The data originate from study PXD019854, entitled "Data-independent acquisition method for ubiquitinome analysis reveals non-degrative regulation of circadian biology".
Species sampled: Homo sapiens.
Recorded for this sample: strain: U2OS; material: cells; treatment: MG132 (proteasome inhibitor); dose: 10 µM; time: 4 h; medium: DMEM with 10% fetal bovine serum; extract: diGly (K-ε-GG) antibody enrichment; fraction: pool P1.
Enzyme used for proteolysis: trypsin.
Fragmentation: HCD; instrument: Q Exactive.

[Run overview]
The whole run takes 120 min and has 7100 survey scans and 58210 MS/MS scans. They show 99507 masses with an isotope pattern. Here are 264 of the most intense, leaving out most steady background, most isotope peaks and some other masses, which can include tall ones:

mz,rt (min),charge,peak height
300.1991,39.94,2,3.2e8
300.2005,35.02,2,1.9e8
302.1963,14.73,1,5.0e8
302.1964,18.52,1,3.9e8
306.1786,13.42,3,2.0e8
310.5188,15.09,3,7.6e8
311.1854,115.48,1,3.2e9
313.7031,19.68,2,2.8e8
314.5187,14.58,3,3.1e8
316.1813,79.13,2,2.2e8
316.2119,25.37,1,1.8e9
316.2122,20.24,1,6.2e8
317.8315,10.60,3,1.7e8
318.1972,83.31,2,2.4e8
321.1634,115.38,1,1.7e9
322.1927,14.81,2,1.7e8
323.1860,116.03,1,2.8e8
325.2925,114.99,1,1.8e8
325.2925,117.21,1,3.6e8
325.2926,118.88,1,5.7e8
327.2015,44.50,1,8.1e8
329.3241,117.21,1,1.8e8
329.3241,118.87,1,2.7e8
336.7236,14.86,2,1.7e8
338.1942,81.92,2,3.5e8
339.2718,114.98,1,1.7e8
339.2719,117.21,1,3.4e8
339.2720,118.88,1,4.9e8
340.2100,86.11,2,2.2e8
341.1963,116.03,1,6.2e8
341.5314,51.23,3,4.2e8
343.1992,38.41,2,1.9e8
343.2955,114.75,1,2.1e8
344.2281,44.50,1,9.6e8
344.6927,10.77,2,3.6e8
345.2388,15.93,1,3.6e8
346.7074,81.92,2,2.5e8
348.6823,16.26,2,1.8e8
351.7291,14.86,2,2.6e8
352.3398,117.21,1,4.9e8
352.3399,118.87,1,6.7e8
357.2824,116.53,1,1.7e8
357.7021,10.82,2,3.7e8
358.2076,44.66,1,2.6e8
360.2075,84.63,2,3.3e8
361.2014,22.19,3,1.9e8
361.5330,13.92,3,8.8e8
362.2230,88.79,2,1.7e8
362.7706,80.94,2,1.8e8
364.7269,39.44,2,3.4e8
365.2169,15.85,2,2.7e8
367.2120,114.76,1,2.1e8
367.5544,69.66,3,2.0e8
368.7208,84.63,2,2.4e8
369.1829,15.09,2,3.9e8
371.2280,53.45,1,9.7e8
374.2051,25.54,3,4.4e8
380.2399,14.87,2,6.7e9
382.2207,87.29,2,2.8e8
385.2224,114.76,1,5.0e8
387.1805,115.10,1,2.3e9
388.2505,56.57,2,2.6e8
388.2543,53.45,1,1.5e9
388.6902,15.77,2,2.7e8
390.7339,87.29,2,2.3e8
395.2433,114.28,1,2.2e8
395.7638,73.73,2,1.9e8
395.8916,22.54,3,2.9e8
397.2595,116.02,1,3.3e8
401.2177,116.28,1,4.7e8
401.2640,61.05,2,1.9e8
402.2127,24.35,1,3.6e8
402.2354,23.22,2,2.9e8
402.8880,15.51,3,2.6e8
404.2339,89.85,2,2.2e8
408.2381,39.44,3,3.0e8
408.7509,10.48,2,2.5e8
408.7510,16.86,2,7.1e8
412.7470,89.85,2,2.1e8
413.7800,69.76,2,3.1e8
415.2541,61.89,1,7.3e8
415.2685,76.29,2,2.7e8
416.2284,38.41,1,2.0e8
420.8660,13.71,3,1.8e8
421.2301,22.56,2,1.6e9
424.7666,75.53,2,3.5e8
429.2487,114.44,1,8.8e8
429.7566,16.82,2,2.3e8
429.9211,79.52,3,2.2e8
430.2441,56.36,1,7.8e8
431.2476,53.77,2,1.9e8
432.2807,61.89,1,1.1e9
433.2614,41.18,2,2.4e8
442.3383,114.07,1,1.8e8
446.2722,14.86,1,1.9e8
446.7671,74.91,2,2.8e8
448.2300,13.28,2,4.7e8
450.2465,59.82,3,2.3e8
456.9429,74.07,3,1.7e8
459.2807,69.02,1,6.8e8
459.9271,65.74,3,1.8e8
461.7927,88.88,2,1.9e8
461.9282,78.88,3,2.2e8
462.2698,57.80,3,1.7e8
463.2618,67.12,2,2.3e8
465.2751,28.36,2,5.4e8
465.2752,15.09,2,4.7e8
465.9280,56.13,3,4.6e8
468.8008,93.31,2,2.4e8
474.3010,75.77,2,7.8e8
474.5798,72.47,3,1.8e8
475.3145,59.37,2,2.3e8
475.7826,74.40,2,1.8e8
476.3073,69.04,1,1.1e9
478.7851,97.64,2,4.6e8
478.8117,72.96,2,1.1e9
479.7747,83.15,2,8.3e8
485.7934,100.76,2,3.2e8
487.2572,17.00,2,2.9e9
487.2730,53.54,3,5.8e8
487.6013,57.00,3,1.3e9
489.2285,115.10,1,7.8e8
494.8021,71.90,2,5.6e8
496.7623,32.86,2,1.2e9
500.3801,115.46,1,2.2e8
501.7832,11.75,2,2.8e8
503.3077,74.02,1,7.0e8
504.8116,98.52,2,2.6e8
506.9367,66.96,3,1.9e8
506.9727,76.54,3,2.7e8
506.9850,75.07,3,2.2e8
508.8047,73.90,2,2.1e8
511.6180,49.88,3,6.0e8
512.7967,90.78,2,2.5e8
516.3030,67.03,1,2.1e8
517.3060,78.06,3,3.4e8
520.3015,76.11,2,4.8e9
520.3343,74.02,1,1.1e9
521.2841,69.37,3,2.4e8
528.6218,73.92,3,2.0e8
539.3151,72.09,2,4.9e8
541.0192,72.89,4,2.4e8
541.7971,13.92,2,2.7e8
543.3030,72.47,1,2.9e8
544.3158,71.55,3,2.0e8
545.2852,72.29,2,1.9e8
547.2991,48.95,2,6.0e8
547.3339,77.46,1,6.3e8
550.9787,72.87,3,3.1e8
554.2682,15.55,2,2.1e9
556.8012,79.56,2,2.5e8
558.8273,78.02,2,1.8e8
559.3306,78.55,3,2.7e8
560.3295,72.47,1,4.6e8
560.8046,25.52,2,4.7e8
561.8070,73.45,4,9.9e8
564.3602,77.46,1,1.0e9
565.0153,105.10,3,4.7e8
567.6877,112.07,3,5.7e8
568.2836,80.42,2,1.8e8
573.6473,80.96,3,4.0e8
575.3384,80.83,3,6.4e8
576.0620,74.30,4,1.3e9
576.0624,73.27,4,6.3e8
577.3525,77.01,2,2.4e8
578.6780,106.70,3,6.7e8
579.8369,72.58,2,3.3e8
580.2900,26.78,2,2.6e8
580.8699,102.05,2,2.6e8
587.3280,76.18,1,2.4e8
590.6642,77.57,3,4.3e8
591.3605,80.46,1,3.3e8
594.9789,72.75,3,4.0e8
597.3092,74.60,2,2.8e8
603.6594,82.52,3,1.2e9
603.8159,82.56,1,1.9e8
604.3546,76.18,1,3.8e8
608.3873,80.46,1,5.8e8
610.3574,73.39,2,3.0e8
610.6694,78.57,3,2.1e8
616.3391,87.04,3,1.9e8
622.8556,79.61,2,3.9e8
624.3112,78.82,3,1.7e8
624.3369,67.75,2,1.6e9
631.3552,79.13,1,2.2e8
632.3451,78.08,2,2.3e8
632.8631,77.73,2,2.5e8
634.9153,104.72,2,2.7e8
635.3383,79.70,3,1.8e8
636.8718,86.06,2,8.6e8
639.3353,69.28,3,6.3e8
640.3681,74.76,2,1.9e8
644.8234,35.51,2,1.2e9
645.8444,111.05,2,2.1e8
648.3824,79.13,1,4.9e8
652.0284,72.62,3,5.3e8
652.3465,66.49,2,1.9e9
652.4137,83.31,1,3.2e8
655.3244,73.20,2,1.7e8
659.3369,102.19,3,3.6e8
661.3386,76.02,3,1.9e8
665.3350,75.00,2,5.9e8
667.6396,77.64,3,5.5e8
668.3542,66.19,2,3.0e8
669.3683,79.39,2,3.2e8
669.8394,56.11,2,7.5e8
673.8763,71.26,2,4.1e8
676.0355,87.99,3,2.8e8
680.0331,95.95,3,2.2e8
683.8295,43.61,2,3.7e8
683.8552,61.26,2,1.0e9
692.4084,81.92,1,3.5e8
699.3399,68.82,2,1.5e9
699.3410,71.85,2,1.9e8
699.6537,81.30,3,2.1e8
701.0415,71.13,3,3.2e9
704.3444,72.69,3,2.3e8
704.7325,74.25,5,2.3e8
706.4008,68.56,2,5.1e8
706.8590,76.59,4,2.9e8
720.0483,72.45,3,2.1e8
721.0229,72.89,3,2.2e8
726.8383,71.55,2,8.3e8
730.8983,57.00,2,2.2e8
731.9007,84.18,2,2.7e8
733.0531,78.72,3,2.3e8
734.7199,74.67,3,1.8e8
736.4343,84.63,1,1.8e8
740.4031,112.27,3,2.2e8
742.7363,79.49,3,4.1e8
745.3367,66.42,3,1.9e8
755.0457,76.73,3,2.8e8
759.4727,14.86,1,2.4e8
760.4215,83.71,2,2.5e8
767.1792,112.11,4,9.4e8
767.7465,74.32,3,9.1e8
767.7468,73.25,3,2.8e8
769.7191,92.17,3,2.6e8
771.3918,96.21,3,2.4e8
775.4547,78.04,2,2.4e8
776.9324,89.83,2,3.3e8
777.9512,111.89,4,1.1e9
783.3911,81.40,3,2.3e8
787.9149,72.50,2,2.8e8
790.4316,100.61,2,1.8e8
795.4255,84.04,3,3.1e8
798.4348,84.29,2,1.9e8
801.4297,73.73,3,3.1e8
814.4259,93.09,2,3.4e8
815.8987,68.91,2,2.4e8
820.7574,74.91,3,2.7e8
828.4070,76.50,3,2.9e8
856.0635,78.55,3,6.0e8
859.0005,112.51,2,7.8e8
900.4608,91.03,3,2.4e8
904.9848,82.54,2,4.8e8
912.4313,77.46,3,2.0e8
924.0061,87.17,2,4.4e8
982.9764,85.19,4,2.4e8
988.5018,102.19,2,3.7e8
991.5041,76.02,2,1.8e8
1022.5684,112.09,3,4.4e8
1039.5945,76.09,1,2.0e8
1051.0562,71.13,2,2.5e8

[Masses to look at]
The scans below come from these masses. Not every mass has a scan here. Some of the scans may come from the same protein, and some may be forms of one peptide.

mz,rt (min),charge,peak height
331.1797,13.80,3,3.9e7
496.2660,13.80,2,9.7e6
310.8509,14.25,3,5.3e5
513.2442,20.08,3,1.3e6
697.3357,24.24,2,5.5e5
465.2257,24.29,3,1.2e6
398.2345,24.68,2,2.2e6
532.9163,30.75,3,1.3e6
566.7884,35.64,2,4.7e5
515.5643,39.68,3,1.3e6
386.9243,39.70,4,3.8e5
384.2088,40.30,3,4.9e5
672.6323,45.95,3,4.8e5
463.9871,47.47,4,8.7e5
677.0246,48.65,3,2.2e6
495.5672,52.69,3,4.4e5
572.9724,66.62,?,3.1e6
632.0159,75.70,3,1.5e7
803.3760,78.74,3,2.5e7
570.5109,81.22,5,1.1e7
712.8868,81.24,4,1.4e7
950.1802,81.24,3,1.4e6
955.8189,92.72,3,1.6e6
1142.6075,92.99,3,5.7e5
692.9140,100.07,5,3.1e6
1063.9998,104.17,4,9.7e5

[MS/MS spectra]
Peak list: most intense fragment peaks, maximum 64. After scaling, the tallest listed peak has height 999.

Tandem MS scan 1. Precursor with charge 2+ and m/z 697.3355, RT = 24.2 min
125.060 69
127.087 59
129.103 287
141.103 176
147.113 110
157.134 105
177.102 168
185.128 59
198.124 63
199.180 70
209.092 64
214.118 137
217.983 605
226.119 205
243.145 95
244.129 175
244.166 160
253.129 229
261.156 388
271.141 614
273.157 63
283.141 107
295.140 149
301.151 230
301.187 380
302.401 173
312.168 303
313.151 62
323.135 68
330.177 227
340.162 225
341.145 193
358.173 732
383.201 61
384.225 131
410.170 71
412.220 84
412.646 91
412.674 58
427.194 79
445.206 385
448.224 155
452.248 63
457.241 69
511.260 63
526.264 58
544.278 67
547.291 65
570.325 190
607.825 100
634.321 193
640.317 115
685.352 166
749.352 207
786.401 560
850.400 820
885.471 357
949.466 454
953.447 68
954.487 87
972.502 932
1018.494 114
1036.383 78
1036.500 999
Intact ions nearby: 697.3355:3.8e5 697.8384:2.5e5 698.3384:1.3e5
Proposed peptide: DK[GG]SVTDSVM[Oxidation]GPK, probability 0.99
Assigned peaks: 129.10 y1-H2O, 147.11 y1, 244.17 y2, 301.19 y3, 330.18 a2, 340.16 b2-H2O, 341.15 b2-NH3, 358.17 b2, 384.23 y4-CH4SO, 427.19 b3-H2O, 445.21 b3, 448.22 y4, 526.26 b4-H2O, 544.28 b4, 547.29 y5, 570.33 y6-CH4SO, 634.32 y6, 685.35 y7-CH4SO, 749.35 y7, 786.40 y8-CH4SO, 850.40 y8, 885.47 y9-CH4SO, 949.47 y9, 972.50 y10-CH4SO, 1018.49 y10-H2O, 1036.50 y10

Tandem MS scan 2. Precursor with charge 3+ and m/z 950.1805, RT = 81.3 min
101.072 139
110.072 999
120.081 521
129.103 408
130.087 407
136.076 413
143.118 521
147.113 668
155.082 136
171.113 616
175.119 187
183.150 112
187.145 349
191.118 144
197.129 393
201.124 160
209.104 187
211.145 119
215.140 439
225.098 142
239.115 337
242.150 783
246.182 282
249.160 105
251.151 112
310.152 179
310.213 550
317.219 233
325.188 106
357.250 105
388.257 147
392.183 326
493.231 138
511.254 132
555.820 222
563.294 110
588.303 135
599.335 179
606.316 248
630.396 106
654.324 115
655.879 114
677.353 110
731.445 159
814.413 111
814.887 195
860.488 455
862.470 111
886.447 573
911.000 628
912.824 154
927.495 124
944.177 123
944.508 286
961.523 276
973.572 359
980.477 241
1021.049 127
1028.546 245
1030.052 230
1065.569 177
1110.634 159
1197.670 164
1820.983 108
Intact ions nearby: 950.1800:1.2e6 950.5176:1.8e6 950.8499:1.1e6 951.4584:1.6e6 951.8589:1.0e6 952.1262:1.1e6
Proposed peptide: LTLYDIAHTPGVAADLSHIETK[GG]AAVK, probability 0.99
Assigned peaks: 110.07 imm(H), 129.10 y1-H2O, 130.09 y1-NH3, 136.08 imm(Y), 143.12 int. VA-CO, 147.11 y1, 155.08 int. PG, 171.11 int. VA, 187.15 a2, 197.13 b2-H2O, 201.12 int. LS, 209.10 int. AH, 215.14 b2, 225.10 int. SH, 239.12 int. HT, 242.15 int. VAA, 246.18 y2, 251.15 int. HI, 310.15 int. AHT, 310.21 b3-H2O, 317.22 y3, 325.19 int. PGVA, 388.26 y4, 392.18 int. LYD, 493.23 int. TLYD, 511.25 int. PGVAAD, 555.82 y9 2+, 588.30 b5-H2O, 599.34 y10 2+, 606.32 b5, 630.40 y5, 655.88 y11 2+, 731.45 y6, 860.49 y7, 862.47 y16 2+, 911.00 y17 2+, 927.50 b8, 944.18 precursor-H2O 3+, 944.51 precursor-NH3 3+, 961.52 y18 2+, 973.57 y8, 1021.05 y19-H2O 2+, 1028.55 b9, 1030.05 y19 2+, 1065.57 y20 2+, 1110.63 y9, 1197.67 y10, 1820.98 y17

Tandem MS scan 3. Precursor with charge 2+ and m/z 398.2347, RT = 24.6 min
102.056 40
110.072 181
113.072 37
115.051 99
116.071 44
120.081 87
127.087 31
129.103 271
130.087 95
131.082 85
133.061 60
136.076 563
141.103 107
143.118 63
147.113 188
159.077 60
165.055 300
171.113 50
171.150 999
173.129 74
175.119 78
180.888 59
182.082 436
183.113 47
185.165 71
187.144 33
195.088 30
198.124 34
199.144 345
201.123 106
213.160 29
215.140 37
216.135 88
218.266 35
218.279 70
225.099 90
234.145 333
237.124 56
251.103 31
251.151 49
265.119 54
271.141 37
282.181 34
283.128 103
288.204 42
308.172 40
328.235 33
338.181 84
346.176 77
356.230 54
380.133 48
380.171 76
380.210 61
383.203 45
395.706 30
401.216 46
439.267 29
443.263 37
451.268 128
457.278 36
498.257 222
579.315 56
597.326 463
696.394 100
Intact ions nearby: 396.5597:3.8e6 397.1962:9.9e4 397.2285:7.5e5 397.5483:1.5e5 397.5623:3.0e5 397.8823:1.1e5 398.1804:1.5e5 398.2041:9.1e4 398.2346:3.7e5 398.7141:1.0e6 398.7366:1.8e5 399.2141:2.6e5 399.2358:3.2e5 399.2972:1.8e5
Proposed peptide: VVVTYSK, probability 0.85; something unlisted, probability 0.15
Assigned peaks: 129.10 y1-H2O, 130.09 y1-NH3, 136.08 imm(Y), 147.11 y1, 171.15 a2, 173.13 int. VT-CO, 183.11 int. VT-H2O, 199.14 b2, 201.12 int. VT, 216.14 y2-H2O, 234.15 y2, 237.12 int. TY-CO, 251.10 int. YS, 265.12 int. TY, 498.26 y4, 579.32 y5-H2O, 597.33 y5, 696.39 y6

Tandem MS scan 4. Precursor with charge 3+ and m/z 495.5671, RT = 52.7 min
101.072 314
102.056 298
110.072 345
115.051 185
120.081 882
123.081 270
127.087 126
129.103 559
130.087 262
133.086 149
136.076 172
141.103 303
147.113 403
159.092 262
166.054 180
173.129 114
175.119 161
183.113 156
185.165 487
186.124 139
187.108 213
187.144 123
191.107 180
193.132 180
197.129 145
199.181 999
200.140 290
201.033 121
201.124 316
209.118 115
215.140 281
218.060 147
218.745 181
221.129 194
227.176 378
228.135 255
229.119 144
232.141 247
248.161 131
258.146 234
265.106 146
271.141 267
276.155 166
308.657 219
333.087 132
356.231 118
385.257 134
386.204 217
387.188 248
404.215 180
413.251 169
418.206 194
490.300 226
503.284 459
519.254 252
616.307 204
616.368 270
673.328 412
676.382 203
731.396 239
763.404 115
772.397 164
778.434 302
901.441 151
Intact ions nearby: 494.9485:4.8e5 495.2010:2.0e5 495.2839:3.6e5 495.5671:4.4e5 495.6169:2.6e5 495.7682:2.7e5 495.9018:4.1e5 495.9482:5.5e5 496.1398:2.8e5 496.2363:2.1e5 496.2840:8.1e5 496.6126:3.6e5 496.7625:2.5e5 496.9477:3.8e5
Proposed peptide: GC[Carbamidomethyl]DVTFEWK[GG]TK, probability 0.90
Assigned peaks: 102.06 imm(E), 120.08 imm(F), 129.10 y1-H2O, 130.09 y1-NH3, 147.11 y1, 159.09 imm(W), 218.06 b2, 248.16 y2, 333.09 b3, 490.30 y3, 676.38 y4

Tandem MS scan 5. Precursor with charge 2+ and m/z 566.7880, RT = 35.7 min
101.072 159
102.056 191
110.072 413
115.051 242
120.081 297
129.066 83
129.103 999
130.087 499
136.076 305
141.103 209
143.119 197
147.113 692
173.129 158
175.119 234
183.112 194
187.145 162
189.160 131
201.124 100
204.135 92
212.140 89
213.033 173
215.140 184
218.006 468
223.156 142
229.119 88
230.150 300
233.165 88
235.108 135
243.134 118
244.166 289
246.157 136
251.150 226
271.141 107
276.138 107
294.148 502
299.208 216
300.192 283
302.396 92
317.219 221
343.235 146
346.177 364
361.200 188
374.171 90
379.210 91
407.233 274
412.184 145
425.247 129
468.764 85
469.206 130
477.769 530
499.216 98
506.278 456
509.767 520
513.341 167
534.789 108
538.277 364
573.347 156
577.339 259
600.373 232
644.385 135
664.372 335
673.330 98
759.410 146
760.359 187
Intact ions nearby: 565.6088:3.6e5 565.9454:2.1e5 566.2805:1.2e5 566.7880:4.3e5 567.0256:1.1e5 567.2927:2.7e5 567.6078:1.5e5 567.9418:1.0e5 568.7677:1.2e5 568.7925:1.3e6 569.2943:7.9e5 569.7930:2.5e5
Proposed peptide: [Gln->pyro-Glu]-QDK[GG]SGLLM[Oxidation]K, probability 0.99
Assigned peaks: 101.07 imm(Q), 129.10 y1-H2O, 130.09 y1-NH3, 147.11 y1, 230.15 y2-CH4SO, 276.14 y2-H2O, 294.15 y2, 343.24 y3-CH4SO, 407.23 y3, 469.21 b3, 513.34 y5-CH4SO, 534.79 precursor-CH4SO 2+, 577.34 y5, 600.37 y6-CH4SO, 664.37 y6

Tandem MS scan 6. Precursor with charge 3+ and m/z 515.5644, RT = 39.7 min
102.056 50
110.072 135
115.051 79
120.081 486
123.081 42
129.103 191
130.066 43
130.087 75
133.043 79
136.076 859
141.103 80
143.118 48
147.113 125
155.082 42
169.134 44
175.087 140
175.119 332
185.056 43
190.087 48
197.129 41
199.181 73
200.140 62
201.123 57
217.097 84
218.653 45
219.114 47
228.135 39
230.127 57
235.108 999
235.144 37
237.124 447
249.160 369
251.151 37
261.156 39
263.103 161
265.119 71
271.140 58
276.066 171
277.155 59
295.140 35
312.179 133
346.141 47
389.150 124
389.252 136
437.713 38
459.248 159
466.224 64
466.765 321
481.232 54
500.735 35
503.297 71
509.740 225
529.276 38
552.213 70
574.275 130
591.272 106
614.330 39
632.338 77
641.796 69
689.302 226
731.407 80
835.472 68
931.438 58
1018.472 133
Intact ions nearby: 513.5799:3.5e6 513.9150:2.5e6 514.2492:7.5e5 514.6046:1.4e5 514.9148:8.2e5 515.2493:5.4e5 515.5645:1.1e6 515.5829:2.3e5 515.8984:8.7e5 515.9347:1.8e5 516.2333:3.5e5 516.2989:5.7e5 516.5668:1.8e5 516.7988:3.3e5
Proposed peptide: DFTYSK[GG]DDFHR, probability 0.99
Assigned peaks: 110.07 imm(H), 120.08 imm(F), 136.08 imm(Y), 175.12 y1, 230.13 y3 2+, 235.11 a2, 237.12 int. TY-CO, 263.10 b2, 265.12 int. TY, 312.18 y2, 346.14 b3-H2O, 459.25 y3, 466.22 y6 2+, 500.74 y7-H2O 2+, 509.74 y7 2+, 574.28 y4, 591.27 y8 2+, 641.80 y9 2+, 689.30 y5, 931.44 y6, 1018.47 y7

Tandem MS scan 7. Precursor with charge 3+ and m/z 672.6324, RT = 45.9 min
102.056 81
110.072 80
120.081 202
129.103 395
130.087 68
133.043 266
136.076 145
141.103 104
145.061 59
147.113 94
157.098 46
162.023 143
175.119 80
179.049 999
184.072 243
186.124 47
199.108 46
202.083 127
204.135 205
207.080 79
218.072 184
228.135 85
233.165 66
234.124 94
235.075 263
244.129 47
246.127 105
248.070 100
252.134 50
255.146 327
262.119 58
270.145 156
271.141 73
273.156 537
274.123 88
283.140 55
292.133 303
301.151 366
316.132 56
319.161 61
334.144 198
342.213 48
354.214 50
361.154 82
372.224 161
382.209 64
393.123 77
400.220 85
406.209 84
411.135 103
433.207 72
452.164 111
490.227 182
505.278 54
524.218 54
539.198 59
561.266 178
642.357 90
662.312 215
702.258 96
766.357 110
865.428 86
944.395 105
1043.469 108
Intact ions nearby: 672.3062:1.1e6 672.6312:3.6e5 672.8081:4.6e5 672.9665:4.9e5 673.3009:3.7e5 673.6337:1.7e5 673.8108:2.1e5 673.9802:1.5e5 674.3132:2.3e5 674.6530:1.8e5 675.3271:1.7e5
Proposed peptide: M[Oxidation]SVIN[Deamidated]FEC[Carbamidomethyl]NK[GG]TAGNDGK, probability 0.45; M[Oxidation]SVINFEC[Carbamidomethyl]N[Deamidated]K[GG]TAGNDGK, probability 0.45
Assigned peaks under the best match: 102.06 imm(E), 120.08 imm(F), 129.10 y1-H2O, 130.09 y1-NH3, 133.04 imm(C(cam)), 147.11 y1, 186.12 y2-H2O, 204.14 y2, 207.08 a2, 235.08 b2, 270.15 b3-CH4SO, 301.15 y3-H2O, 316.13 b3-H2O, 319.16 y3, 334.14 b3, 433.21 y4, 490.23 y5, 561.27 y6, 662.31 y7

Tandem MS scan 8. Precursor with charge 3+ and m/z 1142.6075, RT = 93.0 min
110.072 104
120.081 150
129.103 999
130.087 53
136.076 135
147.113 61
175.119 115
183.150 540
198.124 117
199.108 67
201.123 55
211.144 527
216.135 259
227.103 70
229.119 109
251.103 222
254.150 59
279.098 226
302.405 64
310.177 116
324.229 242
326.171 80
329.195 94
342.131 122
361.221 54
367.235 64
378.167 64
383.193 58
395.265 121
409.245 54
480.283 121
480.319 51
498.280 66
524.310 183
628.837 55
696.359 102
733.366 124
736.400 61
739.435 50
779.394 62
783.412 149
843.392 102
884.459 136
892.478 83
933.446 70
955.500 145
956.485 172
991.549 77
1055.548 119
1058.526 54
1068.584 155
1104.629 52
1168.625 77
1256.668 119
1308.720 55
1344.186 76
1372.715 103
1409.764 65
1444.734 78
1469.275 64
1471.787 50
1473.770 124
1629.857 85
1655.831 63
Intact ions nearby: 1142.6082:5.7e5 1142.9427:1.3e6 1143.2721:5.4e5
Proposed peptide: SKPIIAEPEIHGAQPLDGVTGFLVLM[Oxidation]SEGLYK, probability 0.90
Assigned peaks: 110.07 imm(H), 120.08 imm(F), 129.10 y1-H2O, 130.09 y1-NH3, 136.08 imm(Y), 147.11 y1, 198.12 b2-H2O, 199.11 b2-NH3, 216.14 b2, 310.18 y2, 324.23 int. PII, 326.17 int. PLD, 361.22 b7-H2O 2+, 383.19 int. PLDG, 395.27 int. PIIA, 409.25 b4-NH3, 480.28 y4, 524.31 int. PIIAE, 696.36 y6, 736.40 b14 2+, 739.44 b7, 779.39 y7-CH4SO, 843.39 y7, 892.48 y8-CH4SO, 956.49 y8, 991.55 y9-CH4SO, 1055.55 y9, 1104.63 y10-CH4SO, 1168.63 y10, 1308.72 y12-CH4SO, 1344.19 y25 2+, 1372.72 y12, 1409.76 y13-CH4SO, 1471.79 b14, 1473.77 y13, 1629.86 y15

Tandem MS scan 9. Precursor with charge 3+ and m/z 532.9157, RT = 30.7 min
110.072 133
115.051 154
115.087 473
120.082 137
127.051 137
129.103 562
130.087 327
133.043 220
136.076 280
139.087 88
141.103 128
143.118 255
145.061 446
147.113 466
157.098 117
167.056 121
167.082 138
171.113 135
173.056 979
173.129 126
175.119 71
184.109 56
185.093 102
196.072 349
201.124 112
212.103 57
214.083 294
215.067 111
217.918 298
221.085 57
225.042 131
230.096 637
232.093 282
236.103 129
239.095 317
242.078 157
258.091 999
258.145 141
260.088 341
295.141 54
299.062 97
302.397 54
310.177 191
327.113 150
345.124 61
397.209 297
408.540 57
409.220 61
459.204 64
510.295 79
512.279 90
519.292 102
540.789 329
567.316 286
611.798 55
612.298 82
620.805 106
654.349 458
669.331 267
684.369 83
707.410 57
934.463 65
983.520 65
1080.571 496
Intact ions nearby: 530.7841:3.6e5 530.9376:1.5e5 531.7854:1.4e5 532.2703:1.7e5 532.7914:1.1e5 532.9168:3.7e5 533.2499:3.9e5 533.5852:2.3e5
Proposed peptide: DGSPC[Carbamidomethyl]PSK[GG]SGLSYK, probability 0.99
Assigned peaks: 129.10 y1-H2O, 130.09 y1-NH3, 133.04 imm(C(cam)), 136.08 imm(Y), 143.12 int. GL-CO, 145.06 a2, 147.11 y1, 157.10 int. SP-CO, 167.08 int. SP-H2O, 171.11 int. GL, 173.06 b2, 173.13 int. LS-CO, 185.09 int. SP, 201.12 int. LS, 230.10 int. PC[Carbamidomethyl]-CO, 232.09 a3, 242.08 b3-H2O, 258.09 int. PC[Carbamidomethyl], 258.15 int. SGL, 260.09 b3, 310.18 y2, 327.11 int. SPC[Carbamidomethyl]-H2O, 345.12 int. SPC[Carbamidomethyl], 397.21 y3, 510.30 y4, 540.79 y9 2+, 567.32 y5, 611.80 y10-H2O 2+, 612.30 y10-NH3 2+, 620.81 y10 2+, 654.35 y6, 669.33 y11 2+, 684.37 int. PSK[GG]SGL, 983.52 y8, 1080.57 y9

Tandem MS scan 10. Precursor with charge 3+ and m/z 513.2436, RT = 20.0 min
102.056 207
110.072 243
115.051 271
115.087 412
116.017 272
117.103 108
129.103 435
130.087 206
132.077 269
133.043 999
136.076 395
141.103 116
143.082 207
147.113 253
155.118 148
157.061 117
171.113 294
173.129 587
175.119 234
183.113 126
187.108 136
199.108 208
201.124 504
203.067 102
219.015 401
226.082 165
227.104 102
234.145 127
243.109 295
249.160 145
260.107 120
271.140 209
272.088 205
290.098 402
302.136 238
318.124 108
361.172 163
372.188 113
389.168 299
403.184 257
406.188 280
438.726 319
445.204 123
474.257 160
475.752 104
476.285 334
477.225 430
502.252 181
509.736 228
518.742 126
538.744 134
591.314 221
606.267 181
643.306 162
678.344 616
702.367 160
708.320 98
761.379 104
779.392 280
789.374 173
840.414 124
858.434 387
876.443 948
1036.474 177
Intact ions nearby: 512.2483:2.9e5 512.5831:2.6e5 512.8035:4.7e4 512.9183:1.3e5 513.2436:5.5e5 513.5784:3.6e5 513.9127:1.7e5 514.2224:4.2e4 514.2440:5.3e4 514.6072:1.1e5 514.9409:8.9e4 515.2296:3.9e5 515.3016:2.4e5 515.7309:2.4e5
Proposed peptide: LSSDVC[Carbamidomethyl]PTSDK[GG]SK, probability 0.99
Assigned peaks: 129.10 y1-H2O, 130.09 y1-NH3, 133.04 imm(C(cam)), 147.11 y1, 173.13 a2, 183.11 b2-H2O, 201.12 b2, 234.15 y2, 272.09 int. SSD-H2O, 290.10 int. SSD, 302.14 int. SDV, 389.17 int. SSDV, 403.18 b4, 438.73 y7 2+, 445.20 int. SDK[GG], 474.26 a5, 476.29 y3, 502.25 b5, 509.74 y8-H2O 2+, 518.74 y8 2+, 591.31 y4, 643.31 int. PTSDK[GG], 678.34 y5, 761.38 y6-H2O, 779.39 y6, 858.43 y7-H2O, 876.44 y7, 1036.47 y8

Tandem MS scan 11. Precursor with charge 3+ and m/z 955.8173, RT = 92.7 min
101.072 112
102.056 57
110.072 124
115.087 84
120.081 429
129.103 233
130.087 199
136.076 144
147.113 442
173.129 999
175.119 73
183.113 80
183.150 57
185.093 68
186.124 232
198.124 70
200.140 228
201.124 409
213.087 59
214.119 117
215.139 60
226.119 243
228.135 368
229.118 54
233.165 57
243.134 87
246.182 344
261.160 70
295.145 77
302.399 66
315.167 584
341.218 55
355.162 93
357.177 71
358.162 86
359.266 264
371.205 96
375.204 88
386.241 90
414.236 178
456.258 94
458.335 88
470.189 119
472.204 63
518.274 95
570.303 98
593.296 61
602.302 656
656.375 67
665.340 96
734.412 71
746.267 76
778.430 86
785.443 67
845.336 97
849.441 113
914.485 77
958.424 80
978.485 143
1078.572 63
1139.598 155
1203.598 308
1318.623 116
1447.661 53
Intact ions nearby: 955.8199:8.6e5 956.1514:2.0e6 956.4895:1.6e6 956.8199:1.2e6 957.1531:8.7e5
Proposed peptide: SINVK[GG]QFFLNLEDPQEDM[Oxidation]EVIVK, probability 0.99
Assigned peaks: 101.07 imm(Q), 102.06 imm(E), 120.08 imm(F), 129.10 y1-H2O, 130.09 y1-NH3, 147.11 y1, 173.13 a2, 183.11 b2-H2O, 185.09 int. DP-CO, 186.12 int. NV-CO, 198.12 int. PQ-CO, 200.14 int. IN-CO, 201.12 b2, 213.09 int. DP, 214.12 int. NV, 215.14 int. LE-CO, 226.12 int. PQ, 228.14 int. IN, 229.12 int. EV, 233.17 int. FL-CO, 243.13 int. LE, 246.18 y2, 261.16 int. FL, 295.15 int. FF, 315.17 b3, 341.22 int. LNL, 355.16 int. PQE, 357.18 int. NLE, 358.16 int. LED, 359.27 y3, 371.21 int. K[GG]Q, 375.20 int. FLN, 386.24 a4, 414.24 b4, 456.26 int. NVK[GG], 458.34 y4, 470.19 int. EDPQ, 472.20 int. NLED, 518.27 int. K[GG]QF, 570.30 y10-CH4SO 2+, 593.30 y10-H2O 2+, 602.30 y10 2+, 656.38 b5, 665.34 int. K[GG]QFF, 734.41 y6, 746.27 int. PQEDM[Oxidation]E, 785.44 y7-CH4SO, 849.44 y7, 914.49 y8-CH4SO, 978.49 y8, 1078.57 b8, 1139.60 y10-CH4SO, 1203.60 y10, 1318.62 y11, 1447.66 y12

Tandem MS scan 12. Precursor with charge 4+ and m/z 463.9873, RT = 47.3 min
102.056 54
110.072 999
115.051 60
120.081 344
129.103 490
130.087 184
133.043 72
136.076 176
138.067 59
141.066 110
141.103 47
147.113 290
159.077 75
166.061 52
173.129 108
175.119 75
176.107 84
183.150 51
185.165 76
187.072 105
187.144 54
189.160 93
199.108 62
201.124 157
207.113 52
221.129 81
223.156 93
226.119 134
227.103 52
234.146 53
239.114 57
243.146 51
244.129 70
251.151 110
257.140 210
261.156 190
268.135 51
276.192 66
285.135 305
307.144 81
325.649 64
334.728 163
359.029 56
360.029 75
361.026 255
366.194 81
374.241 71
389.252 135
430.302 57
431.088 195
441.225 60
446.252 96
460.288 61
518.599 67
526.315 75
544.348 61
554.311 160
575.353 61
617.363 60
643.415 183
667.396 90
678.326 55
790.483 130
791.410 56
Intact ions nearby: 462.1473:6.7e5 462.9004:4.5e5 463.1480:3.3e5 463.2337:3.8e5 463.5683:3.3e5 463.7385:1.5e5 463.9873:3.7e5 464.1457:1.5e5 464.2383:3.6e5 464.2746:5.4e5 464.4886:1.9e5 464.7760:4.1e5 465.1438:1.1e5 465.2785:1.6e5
Proposed peptide: ADLPEQAHSIIK[GG]EC[Carbamidomethyl]K, probability 0.90
Assigned peaks: 102.06 imm(E), 110.07 imm(H), 129.10 y1-H2O, 130.09 y1-NH3, 133.04 imm(C(cam)), 147.11 y1, 159.08 a2, 187.07 b2, 307.14 y2, 518.60 y12 3+, 678.33 y4, 791.41 y5
Apparently also in the isolation window: HFVGILNK, charge 2, m/z 464.28; its peaks: 261.16 y2, 285.14 b2, 374.24 y3, 441.23 b4, 544.35 y5, 554.31 b5, 643.42 y6, 667.40 b6, 790.48 y7

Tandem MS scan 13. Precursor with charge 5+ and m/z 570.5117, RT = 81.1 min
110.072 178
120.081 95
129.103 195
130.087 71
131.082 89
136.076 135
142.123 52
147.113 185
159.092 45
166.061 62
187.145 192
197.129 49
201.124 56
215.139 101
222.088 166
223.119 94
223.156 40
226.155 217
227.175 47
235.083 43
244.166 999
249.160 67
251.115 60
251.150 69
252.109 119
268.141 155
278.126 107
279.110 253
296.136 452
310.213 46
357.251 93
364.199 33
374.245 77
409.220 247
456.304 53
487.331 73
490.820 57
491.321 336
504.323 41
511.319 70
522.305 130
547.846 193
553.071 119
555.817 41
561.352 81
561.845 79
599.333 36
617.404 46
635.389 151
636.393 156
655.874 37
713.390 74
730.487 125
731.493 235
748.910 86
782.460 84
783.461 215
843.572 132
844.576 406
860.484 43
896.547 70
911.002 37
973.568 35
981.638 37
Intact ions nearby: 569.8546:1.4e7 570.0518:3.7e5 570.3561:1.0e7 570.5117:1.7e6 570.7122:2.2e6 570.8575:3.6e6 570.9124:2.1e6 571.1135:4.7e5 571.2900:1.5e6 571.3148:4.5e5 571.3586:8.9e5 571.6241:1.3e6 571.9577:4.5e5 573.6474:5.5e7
Same neutral mass as scan 2, in a different charge state and at about the same time. Shared peaks include that scan's b2, y1, y7, y8, y9 2+, y10 2+, y11 2+ and y17 2+.
Proposed peptide: LTLYDIAHTPGVAADLSHIETK[GG]AAVK, probability 0.90
Assigned peaks: 110.07 imm(H), 129.10 y1-H2O, 130.09 y1-NH3, 136.08 imm(Y), 147.11 y1, 187.15 a2, 197.13 b2-H2O, 215.14 b2, 310.21 b3-H2O, 555.82 y9 2+, 599.33 y10 2+, 655.87 y11 2+, 713.39 y12 2+, 748.91 y13 2+, 860.48 y7, 911.00 y17 2+, 973.57 y8

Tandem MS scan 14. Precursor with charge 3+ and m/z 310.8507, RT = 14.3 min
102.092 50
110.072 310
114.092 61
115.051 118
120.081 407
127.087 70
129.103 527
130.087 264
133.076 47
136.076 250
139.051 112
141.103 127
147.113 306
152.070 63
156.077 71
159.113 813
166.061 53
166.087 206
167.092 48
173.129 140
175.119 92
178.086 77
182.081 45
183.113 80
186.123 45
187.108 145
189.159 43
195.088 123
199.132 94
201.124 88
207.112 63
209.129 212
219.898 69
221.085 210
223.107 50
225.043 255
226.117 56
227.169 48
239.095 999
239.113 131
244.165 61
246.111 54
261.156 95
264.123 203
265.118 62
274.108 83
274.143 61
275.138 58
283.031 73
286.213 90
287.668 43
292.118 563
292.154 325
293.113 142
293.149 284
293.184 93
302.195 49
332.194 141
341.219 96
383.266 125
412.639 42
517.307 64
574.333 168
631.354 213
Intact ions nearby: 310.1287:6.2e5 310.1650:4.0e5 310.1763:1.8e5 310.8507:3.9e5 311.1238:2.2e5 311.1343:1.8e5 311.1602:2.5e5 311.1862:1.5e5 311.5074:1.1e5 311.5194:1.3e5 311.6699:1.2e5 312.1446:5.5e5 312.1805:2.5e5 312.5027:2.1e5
Proposed peptide: ISVGK[GG]ANK, probability 0.95
Assigned peaks: 129.10 y1-H2O, 130.09 y1-NH3, 147.11 y1, 173.13 a2, 183.11 b2-H2O, 201.12 b2, 261.16 y2, 287.67 y4 2+, 332.19 y3, 574.33 y4, 631.35 y5

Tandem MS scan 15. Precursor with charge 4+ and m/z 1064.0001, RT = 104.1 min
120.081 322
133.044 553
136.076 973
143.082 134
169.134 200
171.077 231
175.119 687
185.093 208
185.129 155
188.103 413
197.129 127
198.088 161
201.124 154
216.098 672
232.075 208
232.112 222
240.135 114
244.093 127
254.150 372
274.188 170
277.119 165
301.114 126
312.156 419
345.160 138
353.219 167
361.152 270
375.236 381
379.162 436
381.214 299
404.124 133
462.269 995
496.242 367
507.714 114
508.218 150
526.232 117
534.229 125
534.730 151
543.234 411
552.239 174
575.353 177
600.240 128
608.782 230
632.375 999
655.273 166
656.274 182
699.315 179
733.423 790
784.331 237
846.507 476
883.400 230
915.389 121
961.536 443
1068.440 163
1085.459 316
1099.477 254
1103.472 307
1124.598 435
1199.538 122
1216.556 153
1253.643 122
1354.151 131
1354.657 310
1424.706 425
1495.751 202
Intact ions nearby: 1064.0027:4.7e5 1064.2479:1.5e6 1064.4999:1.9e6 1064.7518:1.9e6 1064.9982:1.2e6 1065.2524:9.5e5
Proposed peptide: NTYFEFETALAC[Carbamidomethyl]VPSPVDC[Carbamidomethyl]QVTDLAGNEYDLTGLSTVR, probability 0.99
Assigned peaks: 120.08 imm(F), 133.04 imm(C(cam)), 136.08 imm(Y), 169.13 int. VP-CO, 175.12 y1, 185.09 int. PS, 185.13 int. AL, 188.10 a2, 197.13 int. VP, 198.09 b2-H2O, 201.12 int. VT, 216.10 b2, 232.08 int. AC[Carbamidomethyl], 244.09 int. NE, 274.19 y2, 277.12 int. FE, 301.11 int. GNE, 312.16 int. PVD, 345.16 int. LAC[Carbamidomethyl], 361.15 b3-H2O, 375.24 y3, 379.16 b3, 381.21 int. VPSP, 404.12 int. DC[Carbamidomethyl]Q, 462.27 y4, 496.24 int. PSPVD, 508.22 b4-H2O, 526.23 b4, 575.35 y5, 632.38 y6, 655.27 b5, 656.27 int. PSPVDC[Carbamidomethyl], 699.32 int. PVDC[Carbamidomethyl]QV, 733.42 y7, 784.33 b6-H2O, 846.51 y8, 961.54 y9, 1085.46 b9-H2O, 1103.47 b9, 1124.60 y10, 1199.54 b10-NH3, 1216.56 b10, 1253.64 y11, 1354.15 y25 2+, 1354.66 y25 2+ isotope, 1424.71 y13, 1495.75 y14

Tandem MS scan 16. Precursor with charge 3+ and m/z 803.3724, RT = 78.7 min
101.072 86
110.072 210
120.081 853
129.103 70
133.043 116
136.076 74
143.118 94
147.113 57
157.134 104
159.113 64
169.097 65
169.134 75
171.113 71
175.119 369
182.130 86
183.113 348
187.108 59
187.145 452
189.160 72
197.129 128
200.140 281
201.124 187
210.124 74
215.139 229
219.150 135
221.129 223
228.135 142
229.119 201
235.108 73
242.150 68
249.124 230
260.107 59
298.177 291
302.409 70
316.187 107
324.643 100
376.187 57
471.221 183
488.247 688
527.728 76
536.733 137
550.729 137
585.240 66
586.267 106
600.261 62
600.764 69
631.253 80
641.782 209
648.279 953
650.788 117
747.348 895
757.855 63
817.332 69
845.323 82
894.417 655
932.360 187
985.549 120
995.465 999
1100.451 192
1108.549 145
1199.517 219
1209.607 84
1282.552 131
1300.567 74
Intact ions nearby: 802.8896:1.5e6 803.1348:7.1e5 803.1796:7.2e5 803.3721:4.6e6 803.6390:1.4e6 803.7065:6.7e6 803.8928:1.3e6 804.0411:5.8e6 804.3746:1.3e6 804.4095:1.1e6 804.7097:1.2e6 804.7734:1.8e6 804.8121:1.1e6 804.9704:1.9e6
Proposed peptide: LDFC[Carbamidomethyl]DGHSPAVTITFVC[Carbamidomethyl]PSER, probability 0.99
Assigned peaks: 110.07 imm(H), 120.08 imm(F), 133.04 imm(C(cam)), 143.12 int. AV-CO, 169.10 int. PA, 171.11 int. AV, 175.12 y1, 187.15 int. TI-CO, 197.13 int. TI-H2O, 201.12 a2, 215.14 int. TI, 221.13 int. TF-CO, 229.12 b2, 249.12 int. TF, 260.11 int. VC[Carbamidomethyl], 298.18 int. TIT-H2O, 316.19 int. TIT, 324.64 y5 2+, 376.19 b3, 471.22 y4-NH3, 488.25 y4, 550.73 b10 2+, 600.26 b11 2+, 600.76 b11 2+ isotope, 631.25 y5-NH3, 641.78 b12-H2O 2+, 648.28 y5, 650.79 b12 2+, 747.35 y6, 757.86 b14 2+, 817.33 a7, 845.32 b7, 894.42 y7, 932.36 b8, 995.47 y8, 1100.45 b10, 1108.55 y9, 1199.52 b11, 1209.61 y10, 1282.55 b12-H2O, 1300.57 b12

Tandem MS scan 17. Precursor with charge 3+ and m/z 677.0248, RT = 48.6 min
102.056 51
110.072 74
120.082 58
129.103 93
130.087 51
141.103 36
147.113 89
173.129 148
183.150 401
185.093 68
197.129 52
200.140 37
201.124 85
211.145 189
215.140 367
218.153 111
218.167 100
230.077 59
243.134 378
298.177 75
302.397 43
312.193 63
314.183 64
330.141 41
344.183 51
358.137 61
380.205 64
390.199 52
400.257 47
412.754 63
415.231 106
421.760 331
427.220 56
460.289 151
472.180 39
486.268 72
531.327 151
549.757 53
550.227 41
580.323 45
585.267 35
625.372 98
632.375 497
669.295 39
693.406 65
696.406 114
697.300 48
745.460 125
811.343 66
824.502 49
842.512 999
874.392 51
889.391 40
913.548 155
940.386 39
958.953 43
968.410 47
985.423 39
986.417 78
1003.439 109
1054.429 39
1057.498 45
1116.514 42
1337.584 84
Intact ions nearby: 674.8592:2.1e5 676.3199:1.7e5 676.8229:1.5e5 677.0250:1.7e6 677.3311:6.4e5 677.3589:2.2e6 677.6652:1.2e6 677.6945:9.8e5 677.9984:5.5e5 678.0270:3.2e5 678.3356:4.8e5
Proposed peptide: LETTSNQDNLAPITAK[GG]AK, probability 0.99
Assigned peaks: 102.06 imm(E), 129.10 y1-H2O, 130.09 y1-NH3, 147.11 y1, 183.15 int. PI-CO, 200.14 y2-H2O, 201.12 y2-NH3, 211.15 int. PI, 215.14 a2, 218.15 y2, 230.08 int. DN, 243.13 b2, 312.19 int. PIT, 314.18 int. AK[GG], 330.14 int. SNQ, 344.18 b3, 358.14 int. NQD, 412.75 y7-H2O 2+, 415.23 int. TAK[GG], 421.76 y7 2+, 427.22 b4-H2O, 460.29 y3, 472.18 int. NQDN, 486.27 int. TAK[GG]A, 531.33 y4, 625.37 int. PITAK[GG], 632.38 y5, 696.41 int. PITAK[GG]A, 745.46 y6, 824.50 y7-H2O, 842.51 y7, 889.39 b8, 913.55 y8, 985.42 b9-H2O, 986.42 b9-NH3, 1003.44 b9, 1116.51 b10

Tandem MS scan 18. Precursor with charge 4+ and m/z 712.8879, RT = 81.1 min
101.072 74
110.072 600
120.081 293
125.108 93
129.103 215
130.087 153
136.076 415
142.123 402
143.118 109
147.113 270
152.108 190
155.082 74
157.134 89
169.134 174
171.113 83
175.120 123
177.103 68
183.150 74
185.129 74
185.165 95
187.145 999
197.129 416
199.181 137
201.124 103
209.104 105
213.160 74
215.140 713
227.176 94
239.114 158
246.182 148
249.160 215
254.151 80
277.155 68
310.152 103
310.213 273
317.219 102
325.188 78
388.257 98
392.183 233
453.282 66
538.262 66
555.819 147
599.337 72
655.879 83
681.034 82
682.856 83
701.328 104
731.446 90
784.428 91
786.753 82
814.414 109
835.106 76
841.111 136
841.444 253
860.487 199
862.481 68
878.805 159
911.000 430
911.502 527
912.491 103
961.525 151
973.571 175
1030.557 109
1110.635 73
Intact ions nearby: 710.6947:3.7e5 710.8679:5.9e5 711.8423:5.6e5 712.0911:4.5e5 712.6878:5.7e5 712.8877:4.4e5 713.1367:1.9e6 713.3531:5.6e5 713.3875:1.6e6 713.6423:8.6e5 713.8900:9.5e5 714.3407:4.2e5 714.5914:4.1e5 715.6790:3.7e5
The same neutral mass as scan 13, in a different charge state and at about the same time. The peaks in common include scan 13's b2, y1, y7, y8, y9 2+, y10 2+, y11 2+ and y17 2+.
Proposed peptide: LTLYDIAHTPGVAADLSHIETK[GG]AAVK, probability 0.99
Assigned peaks: 110.07 imm(H), 129.10 y1-H2O, 130.09 y1-NH3, 136.08 imm(Y), 143.12 int. VA-CO, 147.11 y1, 155.08 int. PG, 157.13 int. IA-CO, 171.11 int. VA, 185.13 int. IA, 187.15 a2, 197.13 b2-H2O, 201.12 int. LS, 209.10 int. AH, 215.14 b2, 239.11 int. HT, 246.18 y2, 249.16 int. LY-CO, 254.15 int. PGV, 277.16 int. LY, 310.15 int. AHT, 310.21 b3-H2O, 317.22 y3, 325.19 int. PGVA, 388.26 y4, 392.18 int. LYD, 555.82 y9 2+, 599.34 y10 2+, 655.88 y11 2+, 731.45 y6, 784.43 y14 2+, 786.75 y22 3+, 841.11 y23 3+, 841.44 y23 3+ isotope, 860.49 y7, 862.48 y16 2+, 878.81 y24 3+, 911.00 y17 2+, 911.50 y17 2+ isotope, 912.49 y25 3+, 961.53 y18 2+, 973.57 y8, 1110.64 y9

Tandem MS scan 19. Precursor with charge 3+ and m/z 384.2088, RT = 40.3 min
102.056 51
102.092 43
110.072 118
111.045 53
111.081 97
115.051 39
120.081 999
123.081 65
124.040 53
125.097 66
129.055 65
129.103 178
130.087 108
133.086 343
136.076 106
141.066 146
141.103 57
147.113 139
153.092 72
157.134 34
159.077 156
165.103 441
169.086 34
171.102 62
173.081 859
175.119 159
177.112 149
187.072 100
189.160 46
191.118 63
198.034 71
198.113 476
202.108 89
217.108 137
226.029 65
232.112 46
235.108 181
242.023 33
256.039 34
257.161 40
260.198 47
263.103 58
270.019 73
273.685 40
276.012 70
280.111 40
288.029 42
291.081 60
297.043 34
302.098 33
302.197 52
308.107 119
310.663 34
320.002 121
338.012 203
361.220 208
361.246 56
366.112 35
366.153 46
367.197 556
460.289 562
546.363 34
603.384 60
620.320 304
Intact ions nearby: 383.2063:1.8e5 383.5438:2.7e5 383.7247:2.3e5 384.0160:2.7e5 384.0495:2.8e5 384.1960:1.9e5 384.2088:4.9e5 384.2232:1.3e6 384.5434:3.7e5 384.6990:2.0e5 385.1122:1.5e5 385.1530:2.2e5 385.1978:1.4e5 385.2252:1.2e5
Proposed peptide: GEDFVK[GG]TLK, probability 0.99
Assigned peaks: 102.06 imm(E), 120.08 imm(F), 129.10 y1-H2O, 130.09 y1-NH3, 147.11 y1, 159.08 a2, 187.07 b2, 260.20 y2, 302.10 b3, 302.20 y4 2+, 361.25 y3, 603.38 y4

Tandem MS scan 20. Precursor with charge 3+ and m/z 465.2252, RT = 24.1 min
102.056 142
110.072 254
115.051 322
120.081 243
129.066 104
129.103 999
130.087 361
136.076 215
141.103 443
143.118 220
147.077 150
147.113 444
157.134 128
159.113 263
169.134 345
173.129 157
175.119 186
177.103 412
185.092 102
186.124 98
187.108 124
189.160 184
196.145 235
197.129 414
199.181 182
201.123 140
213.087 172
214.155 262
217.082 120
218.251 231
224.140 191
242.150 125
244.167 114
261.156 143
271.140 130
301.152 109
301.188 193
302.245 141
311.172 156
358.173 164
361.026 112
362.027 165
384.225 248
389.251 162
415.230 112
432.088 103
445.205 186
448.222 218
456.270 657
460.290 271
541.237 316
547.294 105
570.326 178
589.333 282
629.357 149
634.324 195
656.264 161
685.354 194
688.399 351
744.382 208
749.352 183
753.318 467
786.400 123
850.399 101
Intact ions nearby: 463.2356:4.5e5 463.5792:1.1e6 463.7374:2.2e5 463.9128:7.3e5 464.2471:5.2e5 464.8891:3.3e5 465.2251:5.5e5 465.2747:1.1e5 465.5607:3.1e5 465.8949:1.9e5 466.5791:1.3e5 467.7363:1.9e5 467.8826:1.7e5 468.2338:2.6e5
The same neutral mass as scan 1, at another charge and at about the same time. Shared peaks include scan 1's y1, y2, y3, y4, y5, y6, y7 and y8.
Proposed peptide: DK[GG]SVTDSVM[Oxidation]GPK, probability 0.99
Assigned peaks: 129.10 y1-H2O, 130.09 y1-NH3, 147.11 y1, 244.17 y2, 301.19 y3, 358.17 b2, 384.23 y4-CH4SO, 445.21 b3, 448.22 y4, 547.29 y5, 570.33 y6-CH4SO, 634.32 y6, 685.35 y7-CH4SO, 749.35 y7, 786.40 y8-CH4SO, 850.40 y8

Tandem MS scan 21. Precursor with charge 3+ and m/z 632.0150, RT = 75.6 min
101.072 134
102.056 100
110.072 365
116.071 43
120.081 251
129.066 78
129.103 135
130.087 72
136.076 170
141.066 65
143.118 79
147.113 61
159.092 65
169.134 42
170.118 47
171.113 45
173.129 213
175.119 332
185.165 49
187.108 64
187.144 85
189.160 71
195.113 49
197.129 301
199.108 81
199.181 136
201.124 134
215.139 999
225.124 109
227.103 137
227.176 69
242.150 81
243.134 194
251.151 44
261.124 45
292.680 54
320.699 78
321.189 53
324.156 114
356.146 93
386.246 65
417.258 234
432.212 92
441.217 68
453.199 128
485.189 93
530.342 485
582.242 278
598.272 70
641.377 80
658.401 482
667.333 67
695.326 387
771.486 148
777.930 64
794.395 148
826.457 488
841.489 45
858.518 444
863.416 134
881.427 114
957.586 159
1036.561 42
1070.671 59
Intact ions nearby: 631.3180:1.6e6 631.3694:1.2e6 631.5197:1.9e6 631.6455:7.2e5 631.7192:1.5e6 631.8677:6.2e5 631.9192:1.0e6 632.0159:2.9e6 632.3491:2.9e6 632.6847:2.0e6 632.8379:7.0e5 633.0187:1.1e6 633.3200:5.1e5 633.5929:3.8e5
Proposed peptide: ELPPEEELVSLQLK[GG]R, probability 0.99
Assigned peaks: 101.07 imm(Q), 102.06 a1, 173.13 int. SL-CO, 175.12 y1, 187.11 int. VS, 195.11 int. PP, 199.11 int. PE-CO, 201.12 int. SL, 215.14 a2, 225.12 b2-H2O, 227.10 int. PE, 242.15 int. LQ, 243.13 b2, 321.19 y4-NH3 2+, 324.16 int. PPE, 356.15 int. PEE, 386.25 y5 2+, 417.26 y2, 453.20 int. PPEE, 485.19 int. PEEE, 530.34 y3, 582.24 int. PPEEE, 598.27 int. PEEEL, 641.38 y4-NH3, 658.40 y4, 667.33 a6, 695.33 b6, 771.49 y5, 777.93 y12 2+, 826.46 y13 2+, 841.49 y6-NH3, 858.52 y6, 957.59 y7, 1070.67 y8

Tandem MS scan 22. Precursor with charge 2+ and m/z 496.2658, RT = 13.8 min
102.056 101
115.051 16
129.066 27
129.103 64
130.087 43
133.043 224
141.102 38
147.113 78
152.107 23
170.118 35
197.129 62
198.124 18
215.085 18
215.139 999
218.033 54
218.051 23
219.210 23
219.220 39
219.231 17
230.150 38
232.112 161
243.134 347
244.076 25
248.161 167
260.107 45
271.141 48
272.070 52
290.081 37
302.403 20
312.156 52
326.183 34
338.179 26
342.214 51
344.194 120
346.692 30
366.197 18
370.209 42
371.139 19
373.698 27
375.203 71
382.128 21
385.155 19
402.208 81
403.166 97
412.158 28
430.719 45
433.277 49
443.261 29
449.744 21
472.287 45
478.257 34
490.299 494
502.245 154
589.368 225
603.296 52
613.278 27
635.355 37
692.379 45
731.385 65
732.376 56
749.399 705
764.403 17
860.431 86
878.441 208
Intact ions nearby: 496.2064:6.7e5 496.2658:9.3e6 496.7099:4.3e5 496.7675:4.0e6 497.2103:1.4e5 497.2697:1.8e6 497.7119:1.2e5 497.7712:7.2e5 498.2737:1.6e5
Proposed peptide: LEC[Carbamidomethyl]VK[GG]TK, probability 0.99
Assigned peaks: 102.06 imm(E), 129.10 y1-H2O, 130.09 y1-NH3, 133.04 imm(C(cam)), 147.11 y1, 215.14 a2, 230.15 y2-H2O, 232.11 int. C[Carbamidomethyl]V-CO, 243.13 b2, 248.16 y2, 260.11 int. C[Carbamidomethyl]V, 272.07 int. EC[Carbamidomethyl]-H2O, 290.08 int. EC[Carbamidomethyl], 326.18 int. K[GG]T-H2O, 342.21 int. VK[GG], 344.19 int. K[GG]T, 366.20 y5-H2O 2+, 375.20 y5 2+, 385.16 b3-H2O, 403.17 b3, 430.72 y6-H2O 2+, 443.26 int. VK[GG]T, 472.29 y3-H2O, 490.30 y3, 502.25 int. C[Carbamidomethyl]VK[GG], 589.37 y4, 603.30 int. C[Carbamidomethyl]VK[GG]T, 731.39 y5-H2O, 732.38 y5-NH3, 749.40 y5, 860.43 y6-H2O, 878.44 y6

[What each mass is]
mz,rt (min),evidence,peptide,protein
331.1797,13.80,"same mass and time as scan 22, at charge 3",LEC[Carbamidomethyl]VK[GG]TK,CSNK1D (or a close relative)
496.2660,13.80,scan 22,LEC[Carbamidomethyl]VK[GG]TK,CSNK1D (or a close relative)
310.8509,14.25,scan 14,ISVGK[GG]ANK,IGF2R
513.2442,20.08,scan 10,LSSDVC[Carbamidomethyl]PTSDK[GG]SK,IGF2R
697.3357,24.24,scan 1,DK[GG]SVTDSVM[Oxidation]GPK,APAF1
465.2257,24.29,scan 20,DK[GG]SVTDSVM[Oxidation]GPK,APAF1
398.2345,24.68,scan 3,VVVTYSK,IGF2R
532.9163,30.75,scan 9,DGSPC[Carbamidomethyl]PSK[GG]SGLSYK,IGF2R
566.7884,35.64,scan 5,[Gln->pyro-Glu]-QDK[GG]SGLLM[Oxidation]K,APAF1
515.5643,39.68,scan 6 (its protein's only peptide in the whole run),DFTYSK[GG]DDFHR,NR1H2 (rests on one peptide)
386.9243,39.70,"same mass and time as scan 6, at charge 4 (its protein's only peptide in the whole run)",DFTYSK[GG]DDFHR,NR1H2 (rests on one peptide)
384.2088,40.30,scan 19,GEDFVK[GG]TLK,MDH2
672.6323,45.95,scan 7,M[Oxidation]SVIN[Deamidated]FEC[Carbamidomethyl]NK[GG]TAGNDGK (uncertain),IGF2R
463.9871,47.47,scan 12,ADLPEQAHSIIK[GG]EC[Carbamidomethyl]K,APAF1
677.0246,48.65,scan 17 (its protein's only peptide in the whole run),LETTSNQDNLAPITAK[GG]AK,ITGA6 (rests on one peptide)
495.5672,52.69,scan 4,GC[Carbamidomethyl]DVTFEWK[GG]TK,IGF2R
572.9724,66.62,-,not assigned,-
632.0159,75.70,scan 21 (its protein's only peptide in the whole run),ELPPEEELVSLQLK[GG]R,NLGN2 (rests on one peptide)
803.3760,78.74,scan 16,LDFC[Carbamidomethyl]DGHSPAVTITFVC[Carbamidomethyl]PSER,IGF2R
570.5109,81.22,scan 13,LTLYDIAHTPGVAADLSHIETK[GG]AAVK,MDH2
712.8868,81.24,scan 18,LTLYDIAHTPGVAADLSHIETK[GG]AAVK,MDH2
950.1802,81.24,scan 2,LTLYDIAHTPGVAADLSHIETK[GG]AAVK,MDH2
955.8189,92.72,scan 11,SINVK[GG]QFFLNLEDPQEDM[Oxidation]EVIVK,APAF1
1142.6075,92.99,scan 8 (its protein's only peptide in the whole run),SKPIIAEPEIHGAQPLDGVTGFLVLM[Oxidation]SEGLYK,TAB1 (rests on one peptide)
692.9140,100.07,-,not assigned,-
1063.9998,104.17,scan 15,NTYFEFETALAC[Carbamidomethyl]VPSPVDC[Carbamidomethyl]QVTDLAGNEYDLTGLSTVR,IGF2R

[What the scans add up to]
- Scans 1, 5, 11, 12 and 20: 4 peptides of Apoptotic protease-activating factor 1 (APAF1, O14727). These scans cover residues 190-198, 266-277, 304-318 and 780-802 of its 1248 residues.
- Scans 2, 13, 18 and 19: 2 peptides of Malate dehydrogenase, mitochondrial (MDH2, P40926). These scans cover residues 53-78 and 330-338 of its 338 residues.
- Scans 3, 4, 7, 9, 10, 14, 15 and 16: 8 peptides of Cation-independent mannose-6-phosphate receptor (IGF2R, P11717). These scans cover residues 272-292, 427-443, 1066-1103, 1265-1277, 1572-1579, 1594-1607, 1974-1984 and 2072-2078 of its 2491 residues.